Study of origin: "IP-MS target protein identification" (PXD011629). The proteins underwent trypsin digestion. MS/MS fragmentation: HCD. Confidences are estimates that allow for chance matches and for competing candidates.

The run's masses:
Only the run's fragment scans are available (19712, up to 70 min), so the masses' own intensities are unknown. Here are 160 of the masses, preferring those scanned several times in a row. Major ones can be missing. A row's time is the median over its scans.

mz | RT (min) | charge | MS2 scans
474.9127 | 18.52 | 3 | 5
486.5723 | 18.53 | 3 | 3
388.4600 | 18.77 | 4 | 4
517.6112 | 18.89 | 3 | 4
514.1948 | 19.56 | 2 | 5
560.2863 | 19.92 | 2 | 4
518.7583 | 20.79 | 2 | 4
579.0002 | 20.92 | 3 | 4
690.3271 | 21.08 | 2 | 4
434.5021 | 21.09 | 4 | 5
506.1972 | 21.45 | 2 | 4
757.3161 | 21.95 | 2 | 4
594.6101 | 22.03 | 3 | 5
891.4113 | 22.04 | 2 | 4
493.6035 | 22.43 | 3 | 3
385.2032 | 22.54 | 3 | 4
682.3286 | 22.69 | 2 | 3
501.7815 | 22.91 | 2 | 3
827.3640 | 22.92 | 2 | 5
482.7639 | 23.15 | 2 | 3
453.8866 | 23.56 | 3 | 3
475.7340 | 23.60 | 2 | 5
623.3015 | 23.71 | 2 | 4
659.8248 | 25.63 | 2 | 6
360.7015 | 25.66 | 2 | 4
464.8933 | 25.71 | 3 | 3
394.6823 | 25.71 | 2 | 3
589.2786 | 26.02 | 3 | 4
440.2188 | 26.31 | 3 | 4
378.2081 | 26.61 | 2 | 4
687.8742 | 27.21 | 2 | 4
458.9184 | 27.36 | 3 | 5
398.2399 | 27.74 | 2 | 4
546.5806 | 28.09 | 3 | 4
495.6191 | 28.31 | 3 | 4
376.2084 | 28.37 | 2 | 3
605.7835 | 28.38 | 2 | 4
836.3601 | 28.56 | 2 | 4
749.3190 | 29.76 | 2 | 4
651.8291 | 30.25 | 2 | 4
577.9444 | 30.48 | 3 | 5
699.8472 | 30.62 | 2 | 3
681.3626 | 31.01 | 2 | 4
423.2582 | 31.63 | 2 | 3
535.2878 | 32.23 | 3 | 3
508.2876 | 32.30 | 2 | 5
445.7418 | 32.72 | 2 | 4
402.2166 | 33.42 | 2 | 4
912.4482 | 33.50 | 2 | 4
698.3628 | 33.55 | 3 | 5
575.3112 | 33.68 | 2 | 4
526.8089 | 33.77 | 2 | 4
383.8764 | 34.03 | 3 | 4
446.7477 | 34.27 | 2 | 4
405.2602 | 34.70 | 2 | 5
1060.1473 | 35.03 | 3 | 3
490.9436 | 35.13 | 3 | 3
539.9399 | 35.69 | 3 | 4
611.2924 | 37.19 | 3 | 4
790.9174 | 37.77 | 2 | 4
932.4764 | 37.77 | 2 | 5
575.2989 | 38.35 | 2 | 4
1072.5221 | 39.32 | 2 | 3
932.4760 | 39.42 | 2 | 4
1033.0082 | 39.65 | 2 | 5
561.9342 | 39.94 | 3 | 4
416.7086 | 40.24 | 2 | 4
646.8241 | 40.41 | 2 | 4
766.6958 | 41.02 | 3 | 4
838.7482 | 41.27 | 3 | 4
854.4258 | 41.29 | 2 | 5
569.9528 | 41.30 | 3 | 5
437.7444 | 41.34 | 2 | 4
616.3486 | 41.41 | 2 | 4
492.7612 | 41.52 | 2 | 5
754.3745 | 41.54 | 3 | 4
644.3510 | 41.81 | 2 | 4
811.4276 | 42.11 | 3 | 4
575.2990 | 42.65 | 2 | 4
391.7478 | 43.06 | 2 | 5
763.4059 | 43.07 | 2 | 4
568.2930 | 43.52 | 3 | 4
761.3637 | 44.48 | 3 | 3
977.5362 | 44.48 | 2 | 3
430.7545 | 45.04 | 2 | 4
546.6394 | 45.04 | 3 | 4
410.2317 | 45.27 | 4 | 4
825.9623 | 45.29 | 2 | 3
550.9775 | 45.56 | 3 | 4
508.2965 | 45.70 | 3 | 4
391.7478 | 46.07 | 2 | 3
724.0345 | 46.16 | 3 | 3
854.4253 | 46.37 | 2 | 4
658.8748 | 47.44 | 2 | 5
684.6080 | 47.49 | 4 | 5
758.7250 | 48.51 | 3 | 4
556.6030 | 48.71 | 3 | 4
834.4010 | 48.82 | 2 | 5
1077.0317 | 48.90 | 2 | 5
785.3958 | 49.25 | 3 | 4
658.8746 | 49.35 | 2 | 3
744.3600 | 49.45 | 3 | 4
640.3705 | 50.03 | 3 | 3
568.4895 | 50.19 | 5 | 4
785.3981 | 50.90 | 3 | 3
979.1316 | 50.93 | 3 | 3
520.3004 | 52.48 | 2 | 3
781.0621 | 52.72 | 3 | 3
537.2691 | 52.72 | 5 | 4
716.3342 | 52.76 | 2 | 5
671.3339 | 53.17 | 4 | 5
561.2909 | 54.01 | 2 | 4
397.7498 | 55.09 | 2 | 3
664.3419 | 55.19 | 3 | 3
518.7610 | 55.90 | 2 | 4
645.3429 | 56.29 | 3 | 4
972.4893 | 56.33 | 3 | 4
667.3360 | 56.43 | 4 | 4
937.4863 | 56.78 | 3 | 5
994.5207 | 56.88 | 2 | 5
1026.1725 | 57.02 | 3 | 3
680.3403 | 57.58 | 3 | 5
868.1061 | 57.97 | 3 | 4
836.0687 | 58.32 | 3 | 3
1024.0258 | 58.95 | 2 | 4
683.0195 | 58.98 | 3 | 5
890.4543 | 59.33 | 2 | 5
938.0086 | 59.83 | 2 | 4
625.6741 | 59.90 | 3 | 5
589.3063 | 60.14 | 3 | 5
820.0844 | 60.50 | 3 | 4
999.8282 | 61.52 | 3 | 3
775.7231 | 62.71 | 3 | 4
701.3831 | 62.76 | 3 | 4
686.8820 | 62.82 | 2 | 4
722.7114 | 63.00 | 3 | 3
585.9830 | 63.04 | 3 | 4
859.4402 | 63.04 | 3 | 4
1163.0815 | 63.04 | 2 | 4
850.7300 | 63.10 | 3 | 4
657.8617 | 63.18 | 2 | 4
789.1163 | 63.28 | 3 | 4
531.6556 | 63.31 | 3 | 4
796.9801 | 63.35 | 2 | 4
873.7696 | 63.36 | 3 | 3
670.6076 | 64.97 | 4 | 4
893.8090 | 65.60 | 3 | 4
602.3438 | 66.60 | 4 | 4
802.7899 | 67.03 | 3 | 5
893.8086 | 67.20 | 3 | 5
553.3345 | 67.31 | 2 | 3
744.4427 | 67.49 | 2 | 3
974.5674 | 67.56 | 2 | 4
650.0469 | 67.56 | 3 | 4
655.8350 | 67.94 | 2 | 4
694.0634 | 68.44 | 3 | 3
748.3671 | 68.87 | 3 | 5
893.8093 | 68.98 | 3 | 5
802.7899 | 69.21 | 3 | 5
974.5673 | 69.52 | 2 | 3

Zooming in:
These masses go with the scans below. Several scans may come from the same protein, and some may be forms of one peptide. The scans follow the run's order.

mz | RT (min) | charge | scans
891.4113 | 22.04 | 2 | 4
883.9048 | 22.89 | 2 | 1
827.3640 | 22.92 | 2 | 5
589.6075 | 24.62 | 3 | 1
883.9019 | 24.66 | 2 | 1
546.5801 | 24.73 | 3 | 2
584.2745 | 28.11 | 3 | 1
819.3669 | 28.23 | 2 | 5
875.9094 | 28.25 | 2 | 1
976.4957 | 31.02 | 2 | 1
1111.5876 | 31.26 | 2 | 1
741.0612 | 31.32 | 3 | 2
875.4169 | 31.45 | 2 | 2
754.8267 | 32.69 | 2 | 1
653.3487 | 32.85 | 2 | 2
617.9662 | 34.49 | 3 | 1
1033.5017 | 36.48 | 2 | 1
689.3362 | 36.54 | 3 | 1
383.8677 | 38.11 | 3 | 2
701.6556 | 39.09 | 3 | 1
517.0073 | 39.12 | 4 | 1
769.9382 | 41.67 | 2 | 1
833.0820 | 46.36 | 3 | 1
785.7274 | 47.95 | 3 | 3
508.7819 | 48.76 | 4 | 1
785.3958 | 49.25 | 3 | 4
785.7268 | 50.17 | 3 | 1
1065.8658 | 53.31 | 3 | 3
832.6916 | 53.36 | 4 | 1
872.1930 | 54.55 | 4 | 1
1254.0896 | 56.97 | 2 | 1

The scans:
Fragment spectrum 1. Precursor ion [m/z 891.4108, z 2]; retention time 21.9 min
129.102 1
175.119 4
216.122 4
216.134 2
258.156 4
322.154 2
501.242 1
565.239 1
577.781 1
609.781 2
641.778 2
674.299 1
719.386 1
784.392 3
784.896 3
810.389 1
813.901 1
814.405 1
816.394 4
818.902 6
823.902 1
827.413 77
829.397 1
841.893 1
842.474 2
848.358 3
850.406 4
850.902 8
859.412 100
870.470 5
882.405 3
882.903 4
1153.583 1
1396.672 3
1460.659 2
Assignments: 175.119 (y1), 322.154 (y2), 565.239 (y4), 641.778 (y10²⁺), 870.470 (b7), 1460.659 (b12), 258.156 (y2-CH4SO), 501.242 (y4-CH4SO), 848.358 (y7-CH4SO), 609.781 (y10-CH4SO²⁺), 1153.583 (b10-CH4SO), 1396.672 (b12-CH4SO), 842.474 (a7), 859.412 (precursor-CH4SO²⁺), 882.405 (precursor-H2O²⁺), 882.903 (precursor-NH3²⁺)
Sequence: KIEEVRDAM(+15.99)ENEM(+15.99)R
Match probability: 90%
Not ruled out: none found
Protein: MICOS complex subunit MIC60 (IMMT, Q16891, Homo sapiens)

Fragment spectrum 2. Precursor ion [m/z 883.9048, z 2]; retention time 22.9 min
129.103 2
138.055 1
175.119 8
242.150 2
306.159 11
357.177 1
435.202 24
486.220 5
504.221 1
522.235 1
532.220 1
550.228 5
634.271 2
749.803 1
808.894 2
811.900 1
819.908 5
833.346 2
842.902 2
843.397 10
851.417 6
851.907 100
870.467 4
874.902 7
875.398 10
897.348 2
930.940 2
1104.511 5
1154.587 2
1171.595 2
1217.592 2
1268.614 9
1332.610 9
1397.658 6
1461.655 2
Relative to scan 1, this peptide measures about 15.01 Da lighter. Shared peaks include scan 1's b7 and y1. Moved by the same mass, divided by the ion's charge: scan 1's y4 to 550.228, y10²⁺ to 634.271.
Assignments: 175.119 (y1), 306.159 (y2), 435.202 (y3), 550.228 (y4), 897.348 (y7), 634.271 (y10²⁺), 870.467 (b7), 1217.592 (b10), 1332.610 (b11), 1461.655 (b12), 532.220 (y4-H2O), 833.346 (y7-CH4SO), 1268.614 (b11-CH4SO), 1397.658 (b12-CH4SO), 851.907 (precursor-CH4SO²⁺), 874.902 (precursor-H2O²⁺), 875.398 (precursor-NH3²⁺)
Sequence: KIEEVRDAM(+15.99)EN(+0.98)EMR
Match probability: 90%
Not ruled out: none found
Protein: MICOS complex subunit MIC60 (IMMT, Q16891, Homo sapiens)

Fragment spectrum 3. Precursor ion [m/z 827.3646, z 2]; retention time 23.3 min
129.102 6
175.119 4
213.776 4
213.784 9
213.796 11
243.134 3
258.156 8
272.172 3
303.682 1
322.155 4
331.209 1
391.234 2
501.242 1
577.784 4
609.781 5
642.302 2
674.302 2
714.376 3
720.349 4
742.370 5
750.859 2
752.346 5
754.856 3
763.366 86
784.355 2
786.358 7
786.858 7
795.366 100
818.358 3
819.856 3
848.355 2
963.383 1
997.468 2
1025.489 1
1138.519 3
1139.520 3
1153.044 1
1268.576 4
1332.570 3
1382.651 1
Relative to scan 1, the neutral mass is about 128.09 Da lighter. Shared peaks include that scan's y1 and y2. Shifted by that mass: scan 1's b7 to 742.370 (b6 here), b12 to 1332.570 (b11 here).
Assignments: 175.119 (y1), 322.155 (y2), 243.134 (b2), 742.370 (b6), 1332.570 (b11), 258.156 (y2-CH4SO), 501.242 (y4-CH4SO), 848.355 (y7-CH4SO), 963.383 (y8-CH4SO), 1025.489 (b9-CH4SO), 1268.576 (b11-CH4SO), 714.376 (a6), 795.366 (precursor-CH4SO²⁺), 818.358 (precursor-H2O²⁺)
Sequence: IEEVRDAM(+15.99)ENEM(+15.99)R
Match probability: 90%
Not ruled out: none found
Protein: MICOS complex subunit MIC60 (IMMT, Q16891, Homo sapiens)

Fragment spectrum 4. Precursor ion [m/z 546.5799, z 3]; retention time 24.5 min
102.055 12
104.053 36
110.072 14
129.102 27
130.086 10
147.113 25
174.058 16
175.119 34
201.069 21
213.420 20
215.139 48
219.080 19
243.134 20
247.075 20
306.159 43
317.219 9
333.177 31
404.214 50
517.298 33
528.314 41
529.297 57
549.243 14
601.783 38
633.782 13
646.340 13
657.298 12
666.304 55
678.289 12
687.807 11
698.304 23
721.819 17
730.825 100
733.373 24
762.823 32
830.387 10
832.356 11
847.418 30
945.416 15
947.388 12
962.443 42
Relative to scan 3, this peptide measures about 16.00 Da lighter. Shared peaks include that scan's b2 and y1. Shifted by that mass: that scan's y2 to 306.159.
Assignments: 175.119 (y1), 306.159 (y2), 549.243 (y4), 678.289 (y5), 633.782 (y10²⁺), 698.304 (y11²⁺), 762.823 (y12²⁺), 243.134 (b2), 832.356 (y7-CH4SO), 947.388 (y8-CH4SO), 601.783 (y10-CH4SO²⁺), 666.304 (y11-CH4SO²⁺), 730.825 (y12-CH4SO²⁺), 215.139 (a2), 102.055 (Imm-E), 104.053 (Imm-M)
Sequence: IEEVRDAM(+15.99)ENEMR
Match probability: 99%
Not ruled out: none found
Protein: MICOS complex subunit MIC60 (IMMT, Q16891, Homo sapiens)

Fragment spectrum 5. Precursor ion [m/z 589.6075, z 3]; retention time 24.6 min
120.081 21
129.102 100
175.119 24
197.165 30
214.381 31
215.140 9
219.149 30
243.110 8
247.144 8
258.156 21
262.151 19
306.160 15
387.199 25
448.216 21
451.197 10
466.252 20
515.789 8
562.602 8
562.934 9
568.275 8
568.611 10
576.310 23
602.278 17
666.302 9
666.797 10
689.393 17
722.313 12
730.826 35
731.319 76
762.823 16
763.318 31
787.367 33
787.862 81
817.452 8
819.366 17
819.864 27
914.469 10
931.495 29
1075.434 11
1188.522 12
Assignments: 175.119 (y1), 306.160 (y2), 763.318 (y12²⁺), 819.864 (y13²⁺), 731.319 (b12²⁺), 787.862 (y13-CH4SO²⁺), 722.313 (b12-H2O²⁺), 568.275 (precursor-CH4SO³⁺), 568.611 (precursor-CH4SO³⁺+i)
Sequence: KIEEVRDAM(+15.99)EN(+0.98)EMR
Match probability: 55%
Not ruled out: KIEEVRDAMEN(+0.98)EM(+15.99)R (confidence 15%)
Positional isomers that this scan does not fully resolve.
Protein: MICOS complex subunit MIC60 (IMMT, Q16891, Homo sapiens), if the peptide is right

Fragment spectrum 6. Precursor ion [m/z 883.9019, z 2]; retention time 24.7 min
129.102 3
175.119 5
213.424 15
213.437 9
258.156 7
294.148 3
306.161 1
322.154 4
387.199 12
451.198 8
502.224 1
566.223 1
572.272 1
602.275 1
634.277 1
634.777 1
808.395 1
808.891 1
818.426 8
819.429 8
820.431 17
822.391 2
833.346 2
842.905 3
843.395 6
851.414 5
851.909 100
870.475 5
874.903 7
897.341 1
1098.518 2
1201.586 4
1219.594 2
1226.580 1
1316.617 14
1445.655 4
Same precursor as scan 2, but 2 min later. A modification may sit on another residue here, which would move the fragments between the two sites. Shared peaks include that scan's b7, y1, y7 and y10²⁺.
Assignments: 175.119 (y1), 322.154 (y2), 451.198 (y3), 566.223 (y4), 897.341 (y7), 634.277 (y10²⁺), 870.475 (b7), 1201.586 (b10), 1316.617 (b11), 1445.655 (b12), 258.156 (y2-CH4SO), 387.199 (y3-CH4SO), 502.224 (y4-CH4SO), 833.346 (y7-CH4SO), 602.275 (y10-CH4SO²⁺), 851.909 (precursor-CH4SO²⁺), 874.903 (precursor-H2O²⁺), 634.777 (y10²⁺+i)
Sequence: KIEEVRDAMEN(+0.98)EM(+15.99)R
Match probability: 80%
Not ruled out: none found
Protein: MICOS complex subunit MIC60 (IMMT, Q16891, Homo sapiens), if the peptide is right

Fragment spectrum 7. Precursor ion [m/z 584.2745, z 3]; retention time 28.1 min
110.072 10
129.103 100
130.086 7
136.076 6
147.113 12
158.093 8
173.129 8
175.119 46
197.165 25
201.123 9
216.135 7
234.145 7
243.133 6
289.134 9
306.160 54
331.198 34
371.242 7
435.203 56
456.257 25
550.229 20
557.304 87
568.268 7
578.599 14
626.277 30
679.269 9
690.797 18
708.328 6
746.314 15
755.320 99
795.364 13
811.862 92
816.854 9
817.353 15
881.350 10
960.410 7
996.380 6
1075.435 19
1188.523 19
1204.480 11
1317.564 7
Against scan 2, the neutral mass is about 15.99 Da lighter. Recurring here: that scan's y1, y2, y3 and y4. Shifted by that mass, divided by the ion's charge: that scan's y7 to 881.350, y10²⁺ to 626.277.
Assignments: 175.119 (y1), 306.160 (y2), 435.203 (y3), 550.229 (y4), 679.269 (y5), 881.350 (y7), 996.380 (y8), 626.277 (y10²⁺), 690.797 (y11²⁺), 755.320 (y12²⁺), 811.862 (y13²⁺), 158.093 (y1-NH3), 289.134 (y2-NH3), 746.314 (y12-H2O²⁺), 578.599 (precursor-NH3³⁺), 243.133 (internal IE)
Sequence: KIEEVRDAMEN(+0.98)EMR
Match probability: 99%
Not ruled out: none found
Protein: MICOS complex subunit MIC60 (IMMT, Q16891, Homo sapiens)

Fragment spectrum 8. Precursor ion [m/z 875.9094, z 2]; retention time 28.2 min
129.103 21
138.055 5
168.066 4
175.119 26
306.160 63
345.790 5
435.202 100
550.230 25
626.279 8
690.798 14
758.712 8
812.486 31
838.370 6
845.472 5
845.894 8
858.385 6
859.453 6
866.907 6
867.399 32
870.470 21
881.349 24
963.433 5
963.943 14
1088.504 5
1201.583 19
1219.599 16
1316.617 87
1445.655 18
The same neutral mass as scan 7, in a different charge state and at about the same time. Recurring here: scan 7's y1, y2, y3, y4, y7, y10²⁺ and y11²⁺.
Assignments: 175.119 (y1), 306.160 (y2), 435.202 (y3), 550.230 (y4), 881.349 (y7), 626.279 (y10²⁺), 690.798 (y11²⁺), 870.470 (b7), 1201.583 (b10), 1316.617 (b11), 1445.655 (b12), 866.907 (precursor-H2O²⁺), 867.399 (precursor-NH3²⁺)
Sequence: KIEEVRDAMEN(+0.98)EMR
Match probability: 99%
Not ruled out: none found
Protein: MICOS complex subunit MIC60 (IMMT, Q16891, Homo sapiens)

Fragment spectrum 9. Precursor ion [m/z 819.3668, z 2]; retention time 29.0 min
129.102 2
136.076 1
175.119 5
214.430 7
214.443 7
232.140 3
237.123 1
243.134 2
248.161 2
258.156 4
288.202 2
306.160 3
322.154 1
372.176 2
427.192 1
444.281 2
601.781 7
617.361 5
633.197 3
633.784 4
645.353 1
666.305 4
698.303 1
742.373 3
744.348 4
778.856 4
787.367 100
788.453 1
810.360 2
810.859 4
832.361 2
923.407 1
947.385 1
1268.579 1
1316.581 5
The same neutral mass as scan 4, at another charge, but 4 min later. A modification may sit on another residue here, which would move the fragments between the two sites. Shared peaks include that scan's b2, y1, y10²⁺ and y11²⁺.
Assignments: 175.119 (y1), 322.154 (y2), 633.784 (y10²⁺), 698.303 (y11²⁺), 243.134 (b2), 372.176 (b3), 742.373 (b6), 1316.581 (b11), 258.156 (y2-CH4SO), 832.361 (y7-CH4SO), 947.385 (y8-CH4SO), 601.781 (y10-CH4SO²⁺), 666.305 (y11-CH4SO²⁺), 787.367 (precursor-CH4SO²⁺), 810.360 (precursor-H2O²⁺), 810.859 (precursor-NH3²⁺)
Sequence: IEEVRDAMENEM(+15.99)R
Match probability: 75%
Not ruled out: IEEVRDAM(+15.99)ENEMR (confidence 15%)
Positional isomers that this scan does not fully resolve.
Protein: MICOS complex subunit MIC60 (IMMT, Q16891, Homo sapiens)

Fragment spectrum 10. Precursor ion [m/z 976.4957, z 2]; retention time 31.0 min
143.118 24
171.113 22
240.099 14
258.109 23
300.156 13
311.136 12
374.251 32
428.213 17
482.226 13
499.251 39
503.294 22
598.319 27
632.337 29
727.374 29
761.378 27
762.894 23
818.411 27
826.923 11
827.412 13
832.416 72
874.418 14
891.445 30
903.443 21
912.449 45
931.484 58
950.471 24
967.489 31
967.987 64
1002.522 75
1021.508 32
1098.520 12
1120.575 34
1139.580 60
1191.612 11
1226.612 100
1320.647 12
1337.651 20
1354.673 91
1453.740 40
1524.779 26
Assignments: 374.251 (y3), 503.294 (y4), 632.337 (y5), 761.378 (y6), 832.416 (y7), 931.484 (y8), 1002.522 (y9), 1139.580 (y10), 1226.612 (y11), 1354.673 (y12), 1453.740 (y13), 727.374 (y13²⁺), 1524.779 (y14), 762.894 (y14²⁺), 826.923 (y15²⁺), 891.445 (y16²⁺), 171.113 (b2), 300.156 (b3), 428.213 (b4), 499.251 (b5), 598.319 (b6), 950.471 (b9), 1021.508 (b10), 1120.575 (b11), 1191.612 (b12), 1320.647 (b13), 903.443 (b17²⁺), 1337.651 (y12-NH3), 818.411 (y15-NH3²⁺), 482.226 (b5-NH3), 143.118 (a2), 967.489 (precursor-H2O²⁺), 967.987 (precursor-NH3²⁺), 240.099 (internal EQ-H2O), 258.109 (internal EQ)
Sequence: GIEQAVQSHAVAEEEARK
Match probability: 99%
Not ruled out: none found
Protein: MICOS complex subunit MIC60 (IMMT, Q16891, Homo sapiens)

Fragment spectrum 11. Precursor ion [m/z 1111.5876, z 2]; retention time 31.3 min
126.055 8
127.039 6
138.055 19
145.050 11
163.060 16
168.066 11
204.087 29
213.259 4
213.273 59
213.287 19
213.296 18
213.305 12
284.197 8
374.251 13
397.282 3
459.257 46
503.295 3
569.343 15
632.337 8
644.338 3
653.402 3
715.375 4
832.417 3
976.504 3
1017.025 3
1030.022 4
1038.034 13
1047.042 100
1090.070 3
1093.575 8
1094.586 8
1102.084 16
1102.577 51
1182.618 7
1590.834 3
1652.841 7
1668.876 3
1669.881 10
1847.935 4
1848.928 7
Assignments: 374.251 (y3), 503.295 (y4), 632.337 (y5), 832.417 (y7), 1652.841 (y15), 976.504 (y18²⁺), 569.343 (b5), 1847.935 (b17), 1038.034 (b19²⁺), 1102.084 (precursor-H2O²⁺), 1102.577 (precursor-NH3²⁺), 1848.928 (b17+i)
Sequence: LRGIEQAVQSHAVAEEEARK isolated at M+1
Match probability: 90%
Not ruled out: none found
Protein: MICOS complex subunit MIC60 (IMMT, Q16891, Homo sapiens)

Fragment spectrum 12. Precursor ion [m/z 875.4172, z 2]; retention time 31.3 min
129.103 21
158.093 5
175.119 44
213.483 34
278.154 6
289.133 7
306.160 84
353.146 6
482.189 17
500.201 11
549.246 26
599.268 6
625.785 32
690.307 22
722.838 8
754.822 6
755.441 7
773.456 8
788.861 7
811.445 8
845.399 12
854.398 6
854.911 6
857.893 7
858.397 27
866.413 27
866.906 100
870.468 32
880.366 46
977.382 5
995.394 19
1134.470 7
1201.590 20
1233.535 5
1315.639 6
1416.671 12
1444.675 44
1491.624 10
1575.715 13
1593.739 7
Against scan 7, this peptide measures about 0.98 Da lighter. The peaks in common include that scan's y1 and y2. Shifted by that mass, divided by the ion's charge: that scan's y4 to 549.246, y7 to 880.366, y8 to 995.394, y10²⁺ to 625.785, y11²⁺ to 690.307.
Assignments: 175.119 (y1), 306.160 (y2), 549.246 (y4), 880.366 (y7), 995.394 (y8), 625.785 (y10²⁺), 690.307 (y11²⁺), 754.822 (y12²⁺), 755.441 (b6), 870.468 (b7), 1201.590 (b10), 1315.639 (b11), 1444.675 (b12), 722.838 (b12²⁺), 1575.715 (b13), 158.093 (y1-NH3), 289.133 (y2-NH3), 977.382 (y8-H2O), 1134.470 (y9-NH3), 1233.535 (y10-NH3), 1491.624 (y12-NH3), 866.413 (precursor-H2O²⁺), 866.906 (precursor-NH3²⁺)
Sequence: KIEEVRDAMENEMR
Match probability: 99%
Not ruled out: none found
Protein: MICOS complex subunit MIC60 (IMMT, Q16891, Homo sapiens)

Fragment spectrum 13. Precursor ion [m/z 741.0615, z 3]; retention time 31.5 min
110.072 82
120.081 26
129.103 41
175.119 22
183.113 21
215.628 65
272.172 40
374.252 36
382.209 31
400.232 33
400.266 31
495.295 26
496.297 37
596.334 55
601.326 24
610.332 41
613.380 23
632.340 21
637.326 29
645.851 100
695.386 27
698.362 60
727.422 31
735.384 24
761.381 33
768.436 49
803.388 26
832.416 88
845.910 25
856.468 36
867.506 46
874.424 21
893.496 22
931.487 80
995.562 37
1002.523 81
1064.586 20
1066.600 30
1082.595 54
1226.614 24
Relative to scan 10, the neutral mass is about 269.19 Da heavier. The peaks in common include scan 10's y3, y5, y6, y7, y8, y9 and y11. Shifted by that mass: that scan's b5 to 768.436 (b7 here), b6 to 867.506 (b8 here).
Assignments: 374.252 (y3), 632.340 (y5), 761.381 (y6), 832.416 (y7), 931.487 (y8), 1002.523 (y9), 1226.614 (y11), 768.436 (b7), 867.506 (b8), 995.562 (b9), 1082.595 (b10), 610.332 (b11²⁺), 645.851 (b12²⁺), 695.386 (b13²⁺), 129.103 (y1-H2O), 1064.586 (b10-H2O), 601.326 (b11-H2O²⁺), 735.384 (precursor-NH3³⁺), 110.072 (Imm-H)
Sequence: LRGIEQAVQSHAVAEEEARK
Match probability: 99%
Not ruled out: none found
Protein: MICOS complex subunit MIC60 (IMMT, Q16891, Homo sapiens)

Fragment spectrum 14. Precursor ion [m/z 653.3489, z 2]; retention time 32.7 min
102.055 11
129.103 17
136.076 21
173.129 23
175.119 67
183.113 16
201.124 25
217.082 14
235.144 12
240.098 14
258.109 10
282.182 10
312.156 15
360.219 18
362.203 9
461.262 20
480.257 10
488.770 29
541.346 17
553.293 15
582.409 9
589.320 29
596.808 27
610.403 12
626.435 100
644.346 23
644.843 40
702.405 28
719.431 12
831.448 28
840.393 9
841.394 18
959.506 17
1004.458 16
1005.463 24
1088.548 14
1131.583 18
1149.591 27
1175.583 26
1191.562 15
Assignments: 175.119 (y1), 719.431 (y5), 360.219 (y5²⁺), 488.770 (y7²⁺), 553.293 (y8²⁺), 596.808 (y9²⁺), 201.124 (b2), 1131.583 (b9), 461.262 (y3-NH3), 589.320 (y4-NH3), 702.405 (y5-NH3), 831.448 (y6-NH3), 959.506 (y7-NH3), 480.257 (y7-NH3²⁺), 1088.548 (y8-NH3), 1175.583 (y9-NH3), 183.113 (b2-H2O), 312.156 (b3-H2O), 173.129 (a2), 644.346 (precursor-H2O²⁺), 217.082 (internal SE), 240.098 (internal EQ-H2O), 258.109 (internal EQ), 102.055 (Imm-E)
Sequence: LSEQELQFRR
Match probability: 99%
Not ruled out: none found
Protein: MICOS complex subunit MIC60 (IMMT, Q16891, Homo sapiens)

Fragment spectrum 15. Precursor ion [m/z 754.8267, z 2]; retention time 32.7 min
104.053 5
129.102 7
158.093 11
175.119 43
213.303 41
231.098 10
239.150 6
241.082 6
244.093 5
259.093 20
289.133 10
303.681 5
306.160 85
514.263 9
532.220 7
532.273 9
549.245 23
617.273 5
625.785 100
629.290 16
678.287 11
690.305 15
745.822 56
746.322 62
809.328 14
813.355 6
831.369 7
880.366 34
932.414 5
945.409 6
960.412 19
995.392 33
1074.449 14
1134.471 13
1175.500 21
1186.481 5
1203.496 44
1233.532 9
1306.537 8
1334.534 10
Relative to scan 12, the neutral mass is about 241.18 Da lighter. Recurring here: scan 12's y1, y2, y4, y7, y8, y10²⁺ and y11²⁺. Shifted by that mass: that scan's b6 to 514.263 (b4 here), b7 to 629.290 (b5 here), b10 to 960.412 (b8 here), b11 to 1074.449 (b9 here), b12 to 1203.496 (b10 here).
Assignments: 175.119 (y1), 306.160 (y2), 549.245 (y4), 678.287 (y5), 809.328 (y6), 880.366 (y7), 995.392 (y8), 625.785 (y10²⁺), 690.305 (y11²⁺), 259.093 (b2), 514.263 (b4), 629.290 (b5), 831.369 (b7), 960.412 (b8), 1074.449 (b9), 1203.496 (b10), 1334.534 (b11), 158.093 (y1-NH3), 289.133 (y2-NH3), 532.220 (y4-NH3), 1134.471 (y9-NH3), 1233.532 (y10-NH3), 617.273 (y10-NH3²⁺), 241.082 (b2-H2O), 813.355 (b7-H2O), 231.098 (a2), 932.414 (a8), 1175.500 (a10), 1306.537 (a11), 745.822 (precursor-H2O²⁺), 746.322 (precursor-NH3²⁺), 244.093 (internal EN), 104.053 (Imm-M)
Sequence: EEVRDAMENEMR
Match probability: 99%
Not ruled out: none found
Protein: MICOS complex subunit MIC60 (IMMT, Q16891, Homo sapiens)

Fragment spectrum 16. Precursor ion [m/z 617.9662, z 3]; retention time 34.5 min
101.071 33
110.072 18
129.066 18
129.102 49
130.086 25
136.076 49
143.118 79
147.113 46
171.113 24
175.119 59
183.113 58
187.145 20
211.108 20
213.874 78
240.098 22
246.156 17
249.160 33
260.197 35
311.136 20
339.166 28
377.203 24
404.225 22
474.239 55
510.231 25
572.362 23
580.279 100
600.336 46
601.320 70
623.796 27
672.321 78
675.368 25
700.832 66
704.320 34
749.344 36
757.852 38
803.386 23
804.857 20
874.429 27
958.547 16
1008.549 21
Assignments: 175.119 (y1), 246.156 (y2), 704.320 (y6), 803.386 (y7), 874.429 (y8), 171.113 (b2), 143.118 (a2), 101.071 (Imm-Q), 110.072 (Imm-H)
Sequence: GIEQAVQS(+27.99)HAVAEEEAR
Match probability: 35%
Not ruled out: none found
Protein: MICOS complex subunit MIC60 (IMMT, Q16891, Homo sapiens), if the peptide is right

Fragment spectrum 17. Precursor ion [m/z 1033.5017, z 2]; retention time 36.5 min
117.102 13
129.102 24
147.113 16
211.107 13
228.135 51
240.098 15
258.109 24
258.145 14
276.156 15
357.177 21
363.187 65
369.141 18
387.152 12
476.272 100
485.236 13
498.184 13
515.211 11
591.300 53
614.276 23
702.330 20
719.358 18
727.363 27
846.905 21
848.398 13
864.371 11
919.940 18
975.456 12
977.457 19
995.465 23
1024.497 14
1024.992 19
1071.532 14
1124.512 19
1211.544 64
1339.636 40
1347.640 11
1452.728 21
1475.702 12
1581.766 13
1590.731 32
Assignments: 147.113 (y1), 276.156 (y2), 363.187 (y3), 476.272 (y4), 591.300 (y5), 719.358 (y6), 848.398 (y7), 995.465 (y8), 1124.512 (y9), 1211.544 (y10), 1339.636 (y11), 1452.728 (y12), 1581.766 (y13), 919.940 (y15²⁺), 228.135 (b2), 357.177 (b3), 485.236 (b4), 614.276 (b5), 727.363 (b6), 1071.532 (b9), 1347.640 (b11), 1475.702 (b12), 1590.731 (b13), 129.102 (y1-H2O), 258.145 (y2-H2O), 702.330 (y6-NH3), 977.457 (y8-H2O), 846.905 (y14-NH3²⁺), 975.456 (y16-NH3²⁺), 211.107 (b2-NH3), 1024.497 (precursor-H2O²⁺), 1024.992 (precursor-NH3²⁺), 240.098 (internal QE-H2O), 258.109 (internal QE), 369.141 (internal EQE-H2O), 387.152 (internal EQE), 515.211 (internal QEQE)
Sequence: VQEQELKSEFEQN(+0.98)LSEK
Match probability: 99%
Not ruled out: none found
Protein: MICOS complex subunit MIC60 (IMMT, Q16891, Homo sapiens)

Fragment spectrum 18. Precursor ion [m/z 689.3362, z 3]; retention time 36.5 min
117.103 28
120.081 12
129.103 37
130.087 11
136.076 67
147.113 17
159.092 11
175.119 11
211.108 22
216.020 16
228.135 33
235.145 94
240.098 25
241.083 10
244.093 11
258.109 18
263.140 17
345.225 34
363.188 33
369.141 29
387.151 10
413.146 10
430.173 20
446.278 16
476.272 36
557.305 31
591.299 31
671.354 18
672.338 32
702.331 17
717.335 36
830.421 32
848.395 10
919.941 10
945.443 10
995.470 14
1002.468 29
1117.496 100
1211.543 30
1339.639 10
Same neutral mass as scan 17, at another charge and at about the same time. The peaks in common include scan 17's y3, y4, y5, y7, y8, y10, y11 and y15²⁺.
Assignments: 147.113 (y1), 363.188 (y3), 476.272 (y4), 591.299 (y5), 848.395 (y7), 995.470 (y8), 1211.543 (y10), 1339.639 (y11), 919.941 (y15²⁺), 228.135 (b2), 129.103 (y1-H2O), 130.087 (y1-NH3), 702.331 (y6-NH3), 211.108 (b2-NH3), 369.141 (internal EQE-H2O), 387.151 (internal EQE), 120.081 (Imm-F)
Sequence: VQEQELKSEFEQN(+0.98)LSEK
Match probability: 99%
Not ruled out: none found
Protein: MICOS complex subunit MIC60 (IMMT, Q16891, Homo sapiens)

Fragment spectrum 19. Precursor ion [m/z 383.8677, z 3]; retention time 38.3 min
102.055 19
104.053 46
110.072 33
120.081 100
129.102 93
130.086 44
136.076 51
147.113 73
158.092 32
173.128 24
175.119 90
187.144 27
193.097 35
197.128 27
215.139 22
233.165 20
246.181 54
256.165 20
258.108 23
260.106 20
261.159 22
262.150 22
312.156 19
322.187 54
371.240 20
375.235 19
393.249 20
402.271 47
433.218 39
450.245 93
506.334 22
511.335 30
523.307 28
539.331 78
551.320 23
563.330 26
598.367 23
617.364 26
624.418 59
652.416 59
Assignments: 175.119 (y1), 322.187 (y2), 450.245 (y3), 563.330 (y4), 158.092 (y1-NH3), 433.218 (y3-NH3), 312.156 (b3-H2O), 173.128 (a2), 102.055 (Imm-E), 120.081 (Imm-F)
Sequence: LSEQELQFR
Match probability: 99%
Not ruled out: none found
Protein: MICOS complex subunit MIC60 (IMMT, Q16891, Homo sapiens)

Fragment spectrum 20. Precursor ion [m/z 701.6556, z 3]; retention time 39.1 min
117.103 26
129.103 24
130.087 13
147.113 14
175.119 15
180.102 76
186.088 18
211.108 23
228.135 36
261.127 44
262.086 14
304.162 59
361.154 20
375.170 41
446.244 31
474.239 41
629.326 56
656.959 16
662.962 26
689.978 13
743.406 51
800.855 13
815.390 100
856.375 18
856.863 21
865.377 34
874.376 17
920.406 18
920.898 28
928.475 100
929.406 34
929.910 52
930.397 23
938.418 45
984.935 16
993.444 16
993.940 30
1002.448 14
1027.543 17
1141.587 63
Assignments: 147.113 (y1), 938.418 (y15²⁺), 1002.448 (y16²⁺), 228.135 (b2), 129.103 (y1-H2O), 130.087 (y1-NH3), 800.855 (y13-H2O²⁺), 865.377 (y14-NH3²⁺), 929.406 (y15-H2O²⁺), 929.910 (y15-NH3²⁺), 993.444 (y16-H2O²⁺), 993.940 (y16-NH3²⁺), 211.108 (b2-NH3)
Sequence: VQEQELKSEFEQNLSEK plus a calcium ion in place of two protons (+37.947 Da), site not determined
Match probability: 40%
Not ruled out: none found
Protein: MICOS complex subunit MIC60 (IMMT, Q16891, Homo sapiens), if the peptide is right

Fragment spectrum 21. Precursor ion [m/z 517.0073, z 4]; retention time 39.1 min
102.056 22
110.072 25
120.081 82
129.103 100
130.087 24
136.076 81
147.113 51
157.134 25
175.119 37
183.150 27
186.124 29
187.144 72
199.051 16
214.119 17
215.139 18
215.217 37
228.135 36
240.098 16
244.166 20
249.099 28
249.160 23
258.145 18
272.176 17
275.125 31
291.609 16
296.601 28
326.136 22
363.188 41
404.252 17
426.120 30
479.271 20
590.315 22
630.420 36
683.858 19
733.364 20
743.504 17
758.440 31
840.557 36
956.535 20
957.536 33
Relative to scan 18, the neutral mass is about 0.99 Da lighter. Recurring here: that scan's b2, y1 and y3. Shifted by that mass: scan 18's y5 to 590.315.
Assignments: 147.113 (y1), 363.188 (y3), 590.315 (y5), 228.135 (b2), 129.103 (y1-H2O), 130.087 (y1-NH3), 258.145 (y2-H2O), 102.056 (Imm-E), 120.081 (Imm-F)
Sequence: VQEQELKSEFEQNLSEK
Match probability: 90%
Not ruled out: none found
Protein: MICOS complex subunit MIC60 (IMMT, Q16891, Homo sapiens)

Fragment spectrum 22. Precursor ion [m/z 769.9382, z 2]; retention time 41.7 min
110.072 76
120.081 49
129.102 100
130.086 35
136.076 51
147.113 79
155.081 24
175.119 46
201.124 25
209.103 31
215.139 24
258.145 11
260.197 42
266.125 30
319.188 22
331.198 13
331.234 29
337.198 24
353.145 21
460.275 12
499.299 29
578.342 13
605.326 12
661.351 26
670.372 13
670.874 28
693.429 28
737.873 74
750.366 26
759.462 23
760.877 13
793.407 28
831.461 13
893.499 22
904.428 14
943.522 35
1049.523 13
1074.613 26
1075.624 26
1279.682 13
Assignments: 147.113 (y1), 260.197 (y2), 331.234 (y3), 460.275 (y4), 759.462 (y7), 1074.613 (y9), 670.372 (y11²⁺), 337.198 (b3), 578.342 (b5), 893.499 (b7), 1279.682 (b11), 129.102 (y1-H2O), 130.086 (y1-NH3), 943.522 (y8-H2O), 319.188 (b3-H2O), 110.072 (Imm-H), 1075.624 (y9+i)
Sequence: KAHQLW(+15.99)LSVEALK
Match probability: 90%
Not ruled out: none found
Protein: MICOS complex subunit MIC60 (IMMT, Q16891, Homo sapiens)

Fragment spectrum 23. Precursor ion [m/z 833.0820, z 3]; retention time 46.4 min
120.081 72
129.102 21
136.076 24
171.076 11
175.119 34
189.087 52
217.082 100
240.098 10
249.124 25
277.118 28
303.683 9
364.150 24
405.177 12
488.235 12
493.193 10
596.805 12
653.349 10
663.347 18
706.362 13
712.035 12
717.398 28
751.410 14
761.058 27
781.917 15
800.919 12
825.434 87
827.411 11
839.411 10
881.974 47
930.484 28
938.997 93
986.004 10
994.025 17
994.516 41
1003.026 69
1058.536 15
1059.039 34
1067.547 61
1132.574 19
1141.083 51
Assignments: 175.119 (y1), 596.805 (y9²⁺), 653.349 (y10²⁺), 717.398 (y11²⁺), 781.917 (y12²⁺), 825.434 (y13²⁺), 881.974 (y14²⁺), 938.997 (y15²⁺), 1003.026 (y16²⁺), 1067.547 (y17²⁺), 712.035 (y17³⁺), 1141.083 (y18²⁺), 761.058 (y18³⁺), 217.082 (b2), 364.150 (b3), 493.193 (b4), 930.484 (y15-NH3²⁺), 994.025 (y16-H2O²⁺), 994.516 (y16-NH3²⁺), 1058.536 (y17-H2O²⁺), 1059.039 (y17-NH3²⁺), 1132.574 (y18-NH3²⁺), 189.087 (a2), 827.411 (precursor-NH3³⁺), 249.124 (internal EF-CO), 277.118 (internal EF), 405.177 (internal FEQ), 120.081 (Imm-F)
Sequence: SEFEQNLSEKLSEQELQFRR
Match probability: 99%
Not ruled out: none found
Protein: MICOS complex subunit MIC60 (IMMT, Q16891, Homo sapiens)

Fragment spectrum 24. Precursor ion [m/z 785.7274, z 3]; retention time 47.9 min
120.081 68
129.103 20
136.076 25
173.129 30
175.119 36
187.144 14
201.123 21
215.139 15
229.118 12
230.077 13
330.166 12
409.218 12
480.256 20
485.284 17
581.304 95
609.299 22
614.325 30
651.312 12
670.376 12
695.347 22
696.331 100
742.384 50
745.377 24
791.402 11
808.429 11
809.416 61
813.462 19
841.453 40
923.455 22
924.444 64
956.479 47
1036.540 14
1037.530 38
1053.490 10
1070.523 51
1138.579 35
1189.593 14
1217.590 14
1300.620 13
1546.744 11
Assignments: 175.119 (y1), 409.218 (y3), 480.256 (y4), 581.304 (y5), 696.331 (y6), 809.416 (y7), 924.444 (y8), 1037.530 (y9), 1138.579 (y10), 485.284 (b4), 614.325 (b5), 742.384 (b6), 841.453 (b7), 956.479 (b8), 1070.523 (b9), 1217.590 (b10), 609.299 (b10²⁺), 1546.744 (b13), 791.402 (y7-H2O), 1053.490 (b9-NH3), 1300.620 (b11-H2O), 651.312 (b11-NH3²⁺), 813.462 (a7), 1189.593 (a10), 173.129 (internal LS-CO), 187.144 (internal TL-CO), 201.123 (internal LS), 215.139 (internal TL), 229.118 (internal LD), 230.077 (internal DN), 330.166 (internal TLD), 120.081 (Imm-F), 136.076 (Imm-Y)
Sequence: RLSQEQVDNFTLDIN(+0.98)TAYAR
Match probability: 98%
Not ruled out: none found
Protein: MICOS complex subunit MIC60 (IMMT, Q16891, Homo sapiens)

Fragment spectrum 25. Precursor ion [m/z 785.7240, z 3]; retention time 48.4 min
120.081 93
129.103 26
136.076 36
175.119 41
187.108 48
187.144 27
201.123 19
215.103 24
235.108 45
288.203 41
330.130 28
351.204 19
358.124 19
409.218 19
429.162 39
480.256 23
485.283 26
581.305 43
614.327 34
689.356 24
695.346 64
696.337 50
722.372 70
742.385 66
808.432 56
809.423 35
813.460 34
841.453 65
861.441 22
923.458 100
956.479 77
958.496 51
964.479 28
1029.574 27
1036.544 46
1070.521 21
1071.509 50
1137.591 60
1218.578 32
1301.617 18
Same precursor as scan 24 and at about the same time. A modification may sit on another residue here, which would move the fragments between the two sites. Shared peaks include scan 24's b5, b6, b7, b8, y1, y3, y4 and y5.
Assignments: 175.119 (y1), 409.218 (y3), 480.256 (y4), 581.305 (y5), 695.346 (y6), 808.432 (y7), 923.458 (y8), 1036.544 (y9), 1137.591 (y10), 485.283 (b4), 614.327 (b5), 742.385 (b6), 841.453 (b7), 956.479 (b8), 1071.509 (b9), 1218.578 (b10), 1301.617 (b11-H2O), 813.460 (a7), 187.108 (internal VD-CO), 201.123 (internal LS), 215.103 (internal VD), 235.108 (internal AY), 330.130 (internal VDN(+0.98)), 120.081 (Imm-F), 136.076 (Imm-Y)
Sequence: RLSQEQVDN(+0.98)FTLDINTAYAR
Match probability: 95%
Not ruled out: none found
Protein: MICOS complex subunit MIC60 (IMMT, Q16891, Homo sapiens)

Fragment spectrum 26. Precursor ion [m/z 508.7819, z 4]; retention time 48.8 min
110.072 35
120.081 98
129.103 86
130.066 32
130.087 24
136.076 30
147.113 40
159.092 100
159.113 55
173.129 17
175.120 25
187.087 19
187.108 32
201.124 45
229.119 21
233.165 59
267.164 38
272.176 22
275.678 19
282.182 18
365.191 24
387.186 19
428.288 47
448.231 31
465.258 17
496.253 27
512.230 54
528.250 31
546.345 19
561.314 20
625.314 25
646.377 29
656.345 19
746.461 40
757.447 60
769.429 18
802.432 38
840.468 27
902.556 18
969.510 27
Assignments: 147.113 (y1), 365.191 (y3), 528.250 (y4), 656.345 (y5), 769.429 (y6), 840.468 (y7), 969.510 (y8), 465.258 (b4), 129.103 (y1-H2O), 130.087 (y1-NH3), 448.231 (b4-NH3), 561.314 (b5-NH3), 387.186 (internal SVEA), 110.072 (Imm-H), 136.076 (Imm-Y), 159.092 (Imm-W)
Sequence: KAHQLWLSVEALKYSMK
Match probability: 99%
Not ruled out: none found
Protein: MICOS complex subunit MIC60 (IMMT, Q16891, Homo sapiens)

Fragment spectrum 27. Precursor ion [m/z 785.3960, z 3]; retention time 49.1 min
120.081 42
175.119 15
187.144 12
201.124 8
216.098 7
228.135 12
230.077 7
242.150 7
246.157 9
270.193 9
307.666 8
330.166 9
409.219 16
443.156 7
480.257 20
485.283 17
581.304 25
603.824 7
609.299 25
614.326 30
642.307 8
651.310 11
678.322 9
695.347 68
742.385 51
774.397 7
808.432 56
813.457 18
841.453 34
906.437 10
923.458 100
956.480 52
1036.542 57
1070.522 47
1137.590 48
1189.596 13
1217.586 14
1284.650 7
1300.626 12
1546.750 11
Against scan 25, this peptide measures about 0.98 Da lighter. Shared peaks include that scan's y3, y4, y5, y6, y7, y8, y9 and y10. Shifted by that mass: that scan's b9 to 1070.522, b10 to 1217.586.
Assignments: 175.119 (y1), 246.157 (y2), 409.219 (y3), 480.257 (y4), 581.304 (y5), 695.347 (y6), 808.432 (y7), 923.458 (y8), 1036.542 (y9), 1137.590 (y10), 1284.650 (y11), 270.193 (b2), 485.283 (b4), 614.326 (b5), 307.666 (b5²⁺), 742.385 (b6), 841.453 (b7), 956.480 (b8), 1070.522 (b9), 1217.586 (b10), 609.299 (b10²⁺), 1546.750 (b13), 678.322 (y6-NH3), 906.437 (y8-NH3), 1300.626 (b11-H2O), 651.310 (b11-NH3²⁺), 813.457 (a7), 1189.596 (a10), 201.124 (internal LS), 216.098 (internal SQ), 228.135 (internal QV), 230.077 (internal DN), 330.166 (internal TLD), 120.081 (Imm-F)
Sequence: RLSQEQVDNFTLDINTAYAR
Match probability: 99%
Not ruled out: none found
Protein: MICOS complex subunit MIC60 (IMMT, Q16891, Homo sapiens)

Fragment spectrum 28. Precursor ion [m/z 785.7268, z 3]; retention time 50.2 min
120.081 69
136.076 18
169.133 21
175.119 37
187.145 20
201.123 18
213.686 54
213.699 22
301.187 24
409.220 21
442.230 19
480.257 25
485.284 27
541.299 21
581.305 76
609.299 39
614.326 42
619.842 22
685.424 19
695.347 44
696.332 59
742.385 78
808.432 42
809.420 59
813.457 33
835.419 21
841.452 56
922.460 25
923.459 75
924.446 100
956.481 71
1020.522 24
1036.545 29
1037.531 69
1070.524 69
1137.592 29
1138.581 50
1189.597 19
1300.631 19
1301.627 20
Assignments: 175.119 (y1), 409.220 (y3), 480.257 (y4), 581.305 (y5), 695.347 (y6), 808.432 (y7), 923.459 (y8), 1036.545 (y9), 1137.592 (y10), 485.284 (b4), 614.326 (b5), 742.385 (b6), 841.452 (b7), 956.481 (b8), 1070.524 (b9), 609.299 (b10²⁺), 1300.631 (b11-H2O), 813.457 (a7), 201.123 (internal LS), 120.081 (Imm-F), 136.076 (Imm-Y), 1301.627 (b11-H2O+i)
Sequence: RLSQEQVDNFTLDINTAYAR isolated at M+1
Match probability: 50%
Not ruled out: RLSQEQVDNFTLDIN(+0.98)TAYAR (confidence 35%)
The 1 Da shift has two readings: isotope or deamidation.
Protein: MICOS complex subunit MIC60 (IMMT, Q16891, Homo sapiens)

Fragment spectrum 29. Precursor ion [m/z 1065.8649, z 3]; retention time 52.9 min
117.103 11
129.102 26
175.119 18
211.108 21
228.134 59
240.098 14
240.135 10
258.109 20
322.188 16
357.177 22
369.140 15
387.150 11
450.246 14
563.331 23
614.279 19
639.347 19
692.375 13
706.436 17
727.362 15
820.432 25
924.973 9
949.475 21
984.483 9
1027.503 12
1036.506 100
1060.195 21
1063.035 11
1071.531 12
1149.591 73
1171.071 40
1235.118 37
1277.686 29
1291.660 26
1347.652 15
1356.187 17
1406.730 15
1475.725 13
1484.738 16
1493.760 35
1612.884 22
Compared with scan 21, this peptide measures about 1130.57 Da heavier. Shared peaks include that scan's b2. Moved by the same mass: that scan's y1 to 1277.686 (y10 here), y3 to 1493.760 (y12 here).
Assignments: 175.119 (y1), 322.188 (y2), 450.246 (y3), 563.331 (y4), 692.375 (y5), 820.432 (y6), 949.475 (y7), 1036.506 (y8), 1149.591 (y9), 1277.686 (y10), 639.347 (y10²⁺), 1406.730 (y11), 1493.760 (y12), 924.973 (y15²⁺), 1063.035 (y17²⁺), 1171.071 (y19²⁺), 1235.118 (y20²⁺), 1291.660 (y21²⁺), 1356.187 (y22²⁺), 1484.738 (y24²⁺), 228.134 (b2), 357.177 (b3), 614.279 (b5), 727.362 (b6), 1071.531 (b9), 1347.652 (b11), 211.108 (b2-NH3), 1060.195 (precursor-NH3³⁺), 240.098 (internal QE-H2O), 258.109 (internal QE), 369.140 (internal EQE-H2O), 387.150 (internal EQE)
Sequence: VQEQELKSEFEQNLSEKLSEQELQFR
Match probability: 99%
Not ruled out: none found
Protein: MICOS complex subunit MIC60 (IMMT, Q16891, Homo sapiens)

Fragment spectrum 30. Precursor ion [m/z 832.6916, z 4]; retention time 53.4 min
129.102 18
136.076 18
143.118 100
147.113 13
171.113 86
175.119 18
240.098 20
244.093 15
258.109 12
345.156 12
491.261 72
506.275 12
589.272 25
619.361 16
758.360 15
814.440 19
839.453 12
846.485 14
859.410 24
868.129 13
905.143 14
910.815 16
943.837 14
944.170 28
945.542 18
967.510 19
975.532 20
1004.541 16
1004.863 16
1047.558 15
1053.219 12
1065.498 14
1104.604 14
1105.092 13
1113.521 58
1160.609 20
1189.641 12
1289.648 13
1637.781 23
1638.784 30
Assignments: 147.113 (y1), 945.542 (y8), 1004.541 (y17²⁺), 1104.604 (y19²⁺), 1189.641 (y21²⁺), 868.129 (y23³⁺), 910.815 (y24³⁺), 943.837 (y25³⁺), 967.510 (y26³⁺), 1053.219 (y28³⁺), 171.113 (b2), 129.102 (y1-H2O), 143.118 (a2), 944.170 (y25³⁺+i)
Sequence: GIEQAVQSHAVAEEEARKAHQLWLSVEALK
Match probability: 90%
Not ruled out: none found
Protein: MICOS complex subunit MIC60 (IMMT, Q16891, Homo sapiens)
Probably mixed in: AGDMENAENILTVMR (2+), giving 175.119 (y1), 244.093 (b3), 506.275 (y4), 619.361 (y5), 846.485 (y7), 975.532 (y8), 1160.609 (y10), 1289.648 (y11)

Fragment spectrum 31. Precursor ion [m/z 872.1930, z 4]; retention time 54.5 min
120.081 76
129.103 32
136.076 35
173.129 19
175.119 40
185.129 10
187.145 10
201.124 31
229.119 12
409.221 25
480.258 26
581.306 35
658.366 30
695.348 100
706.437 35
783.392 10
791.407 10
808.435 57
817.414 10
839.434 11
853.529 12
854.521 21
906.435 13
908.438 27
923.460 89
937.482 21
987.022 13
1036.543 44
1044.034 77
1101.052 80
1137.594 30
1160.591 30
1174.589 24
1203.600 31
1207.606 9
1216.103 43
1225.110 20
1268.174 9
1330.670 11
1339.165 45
Assignments: 175.119 (y1), 409.221 (y3), 480.258 (y4), 581.306 (y5), 695.348 (y6), 808.435 (y7), 923.460 (y8), 1036.543 (y9), 1137.594 (y10), 201.124 (b2), 1044.034 (b17²⁺), 1101.052 (b18²⁺), 1174.589 (b19²⁺), 783.392 (b19³⁺), 1225.110 (b20²⁺), 1339.165 (b22²⁺), 791.407 (y7-NH3), 906.435 (y8-NH3), 1216.103 (b20-H2O²⁺), 173.129 (a2), 229.119 (internal LD), 120.081 (Imm-F), 136.076 (Imm-Y)
Sequence: LSEQELQFRRLSQEQVDNFTLDINTAYAR isolated at M+1
Match probability: 90%
Not ruled out: none found
Protein: MICOS complex subunit MIC60 (IMMT, Q16891, Homo sapiens)

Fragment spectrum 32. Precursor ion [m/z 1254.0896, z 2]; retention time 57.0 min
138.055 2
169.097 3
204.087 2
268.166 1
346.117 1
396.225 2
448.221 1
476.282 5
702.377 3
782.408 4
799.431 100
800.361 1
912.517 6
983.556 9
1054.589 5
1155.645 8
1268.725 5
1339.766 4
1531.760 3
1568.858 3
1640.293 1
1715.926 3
Assignments: 476.282 (y4), 702.377 (y6), 799.431 (y7), 912.517 (y8), 983.556 (y9), 1054.589 (y10), 1155.645 (y11), 1268.725 (y12), 1339.766 (y13), 1568.858 (y15), 1715.926 (y16), 346.117 (b3), 782.408 (y7-NH3), 448.221 (internal FTQA)
Sequence: ANC(+57.02)SDN(+0.98)EFTQALTAAIPPESLTR
Match probability: 85%
Not ruled out: AN(+0.98)C(+57.02)SDNEFTQALTAAIPPESLTR (confidence 5%)
Positional isomers that this scan does not fully resolve.
Protein: MICOS complex subunit MIC60 (IMMT, Q16891, Homo sapiens)

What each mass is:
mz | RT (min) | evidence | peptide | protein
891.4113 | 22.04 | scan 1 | KIEEVRDAM(+15.99)ENEM(+15.99)R | IMMT
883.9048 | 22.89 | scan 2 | KIEEVRDAM(+15.99)EN(+0.98)EMR | IMMT
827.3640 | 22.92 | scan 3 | IEEVRDAM(+15.99)ENEM(+15.99)R | IMMT
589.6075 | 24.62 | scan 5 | KIEEVRDAM(+15.99)EN(+0.98)EMR (uncertain) | IMMT, if the peptide is right
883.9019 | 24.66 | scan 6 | KIEEVRDAMEN(+0.98)EM(+15.99)R (uncertain) | IMMT, if the peptide is right
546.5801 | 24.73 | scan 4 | IEEVRDAM(+15.99)ENEMR | IMMT
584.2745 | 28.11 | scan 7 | KIEEVRDAMEN(+0.98)EMR | IMMT
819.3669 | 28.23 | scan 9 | IEEVRDAMENEM(+15.99)R (site uncertain) | IMMT
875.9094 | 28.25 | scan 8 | KIEEVRDAMEN(+0.98)EMR | IMMT
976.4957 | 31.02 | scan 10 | GIEQAVQSHAVAEEEARK | IMMT
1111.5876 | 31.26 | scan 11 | LRGIEQAVQSHAVAEEEARK isolated at M+1 | IMMT
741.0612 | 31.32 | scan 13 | LRGIEQAVQSHAVAEEEARK | IMMT
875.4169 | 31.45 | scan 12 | KIEEVRDAMENEMR | IMMT
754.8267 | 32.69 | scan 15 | EEVRDAMENEMR | IMMT
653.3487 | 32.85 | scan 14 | LSEQELQFRR | IMMT
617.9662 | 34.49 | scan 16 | GIEQAVQS(+27.99)HAVAEEEAR (only a guess) | IMMT, if the peptide is right
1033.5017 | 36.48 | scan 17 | VQEQELKSEFEQN(+0.98)LSEK | IMMT
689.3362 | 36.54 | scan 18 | VQEQELKSEFEQN(+0.98)LSEK | IMMT
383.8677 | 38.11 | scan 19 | LSEQELQFR | IMMT
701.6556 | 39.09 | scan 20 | VQEQELKSEFEQNLSEK plus a calcium ion in place of two protons (+37.947 Da), site not determined (only a guess) | IMMT, if the peptide is right
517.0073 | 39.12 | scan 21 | VQEQELKSEFEQNLSEK | IMMT
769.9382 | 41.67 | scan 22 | KAHQLW(+15.99)LSVEALK | IMMT
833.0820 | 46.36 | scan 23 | SEFEQNLSEKLSEQELQFRR | IMMT
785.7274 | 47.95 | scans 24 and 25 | RLSQEQVDNFTLDIN(+0.98)TAYAR | IMMT
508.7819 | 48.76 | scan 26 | KAHQLWLSVEALKYSMK | IMMT
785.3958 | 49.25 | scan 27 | RLSQEQVDNFTLDINTAYAR | IMMT
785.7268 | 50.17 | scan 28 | RLSQEQVDNFTLDINTAYAR isolated at M+1 (uncertain) | IMMT
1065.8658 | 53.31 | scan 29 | VQEQELKSEFEQNLSEKLSEQELQFR | IMMT
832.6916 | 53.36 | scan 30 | GIEQAVQSHAVAEEEARKAHQLWLSVEALK | IMMT
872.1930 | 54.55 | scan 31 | LSEQELQFRRLSQEQVDNFTLDINTAYAR isolated at M+1 | IMMT
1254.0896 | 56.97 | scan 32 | ANC(+57.02)SDN(+0.98)EFTQALTAAIPPESLTR (site uncertain) | IMMT

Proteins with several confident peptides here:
- Scans 1, 2, 3, 4, 7, 8, 9, 10, 11, 12, 13, 14, 15, 17, 18, 19, 21, 22, 23, 24, 25, 26, 27, 28, 29, 30, 31 and 32: 16 peptides of MICOS complex subunit MIC60 (IMMT, Q16891, Homo sapiens). These scans cover residues 467-480, 500-581 and 601-623 of its 758 residues. Scans 5, 6, 16 and 20 may belong here too.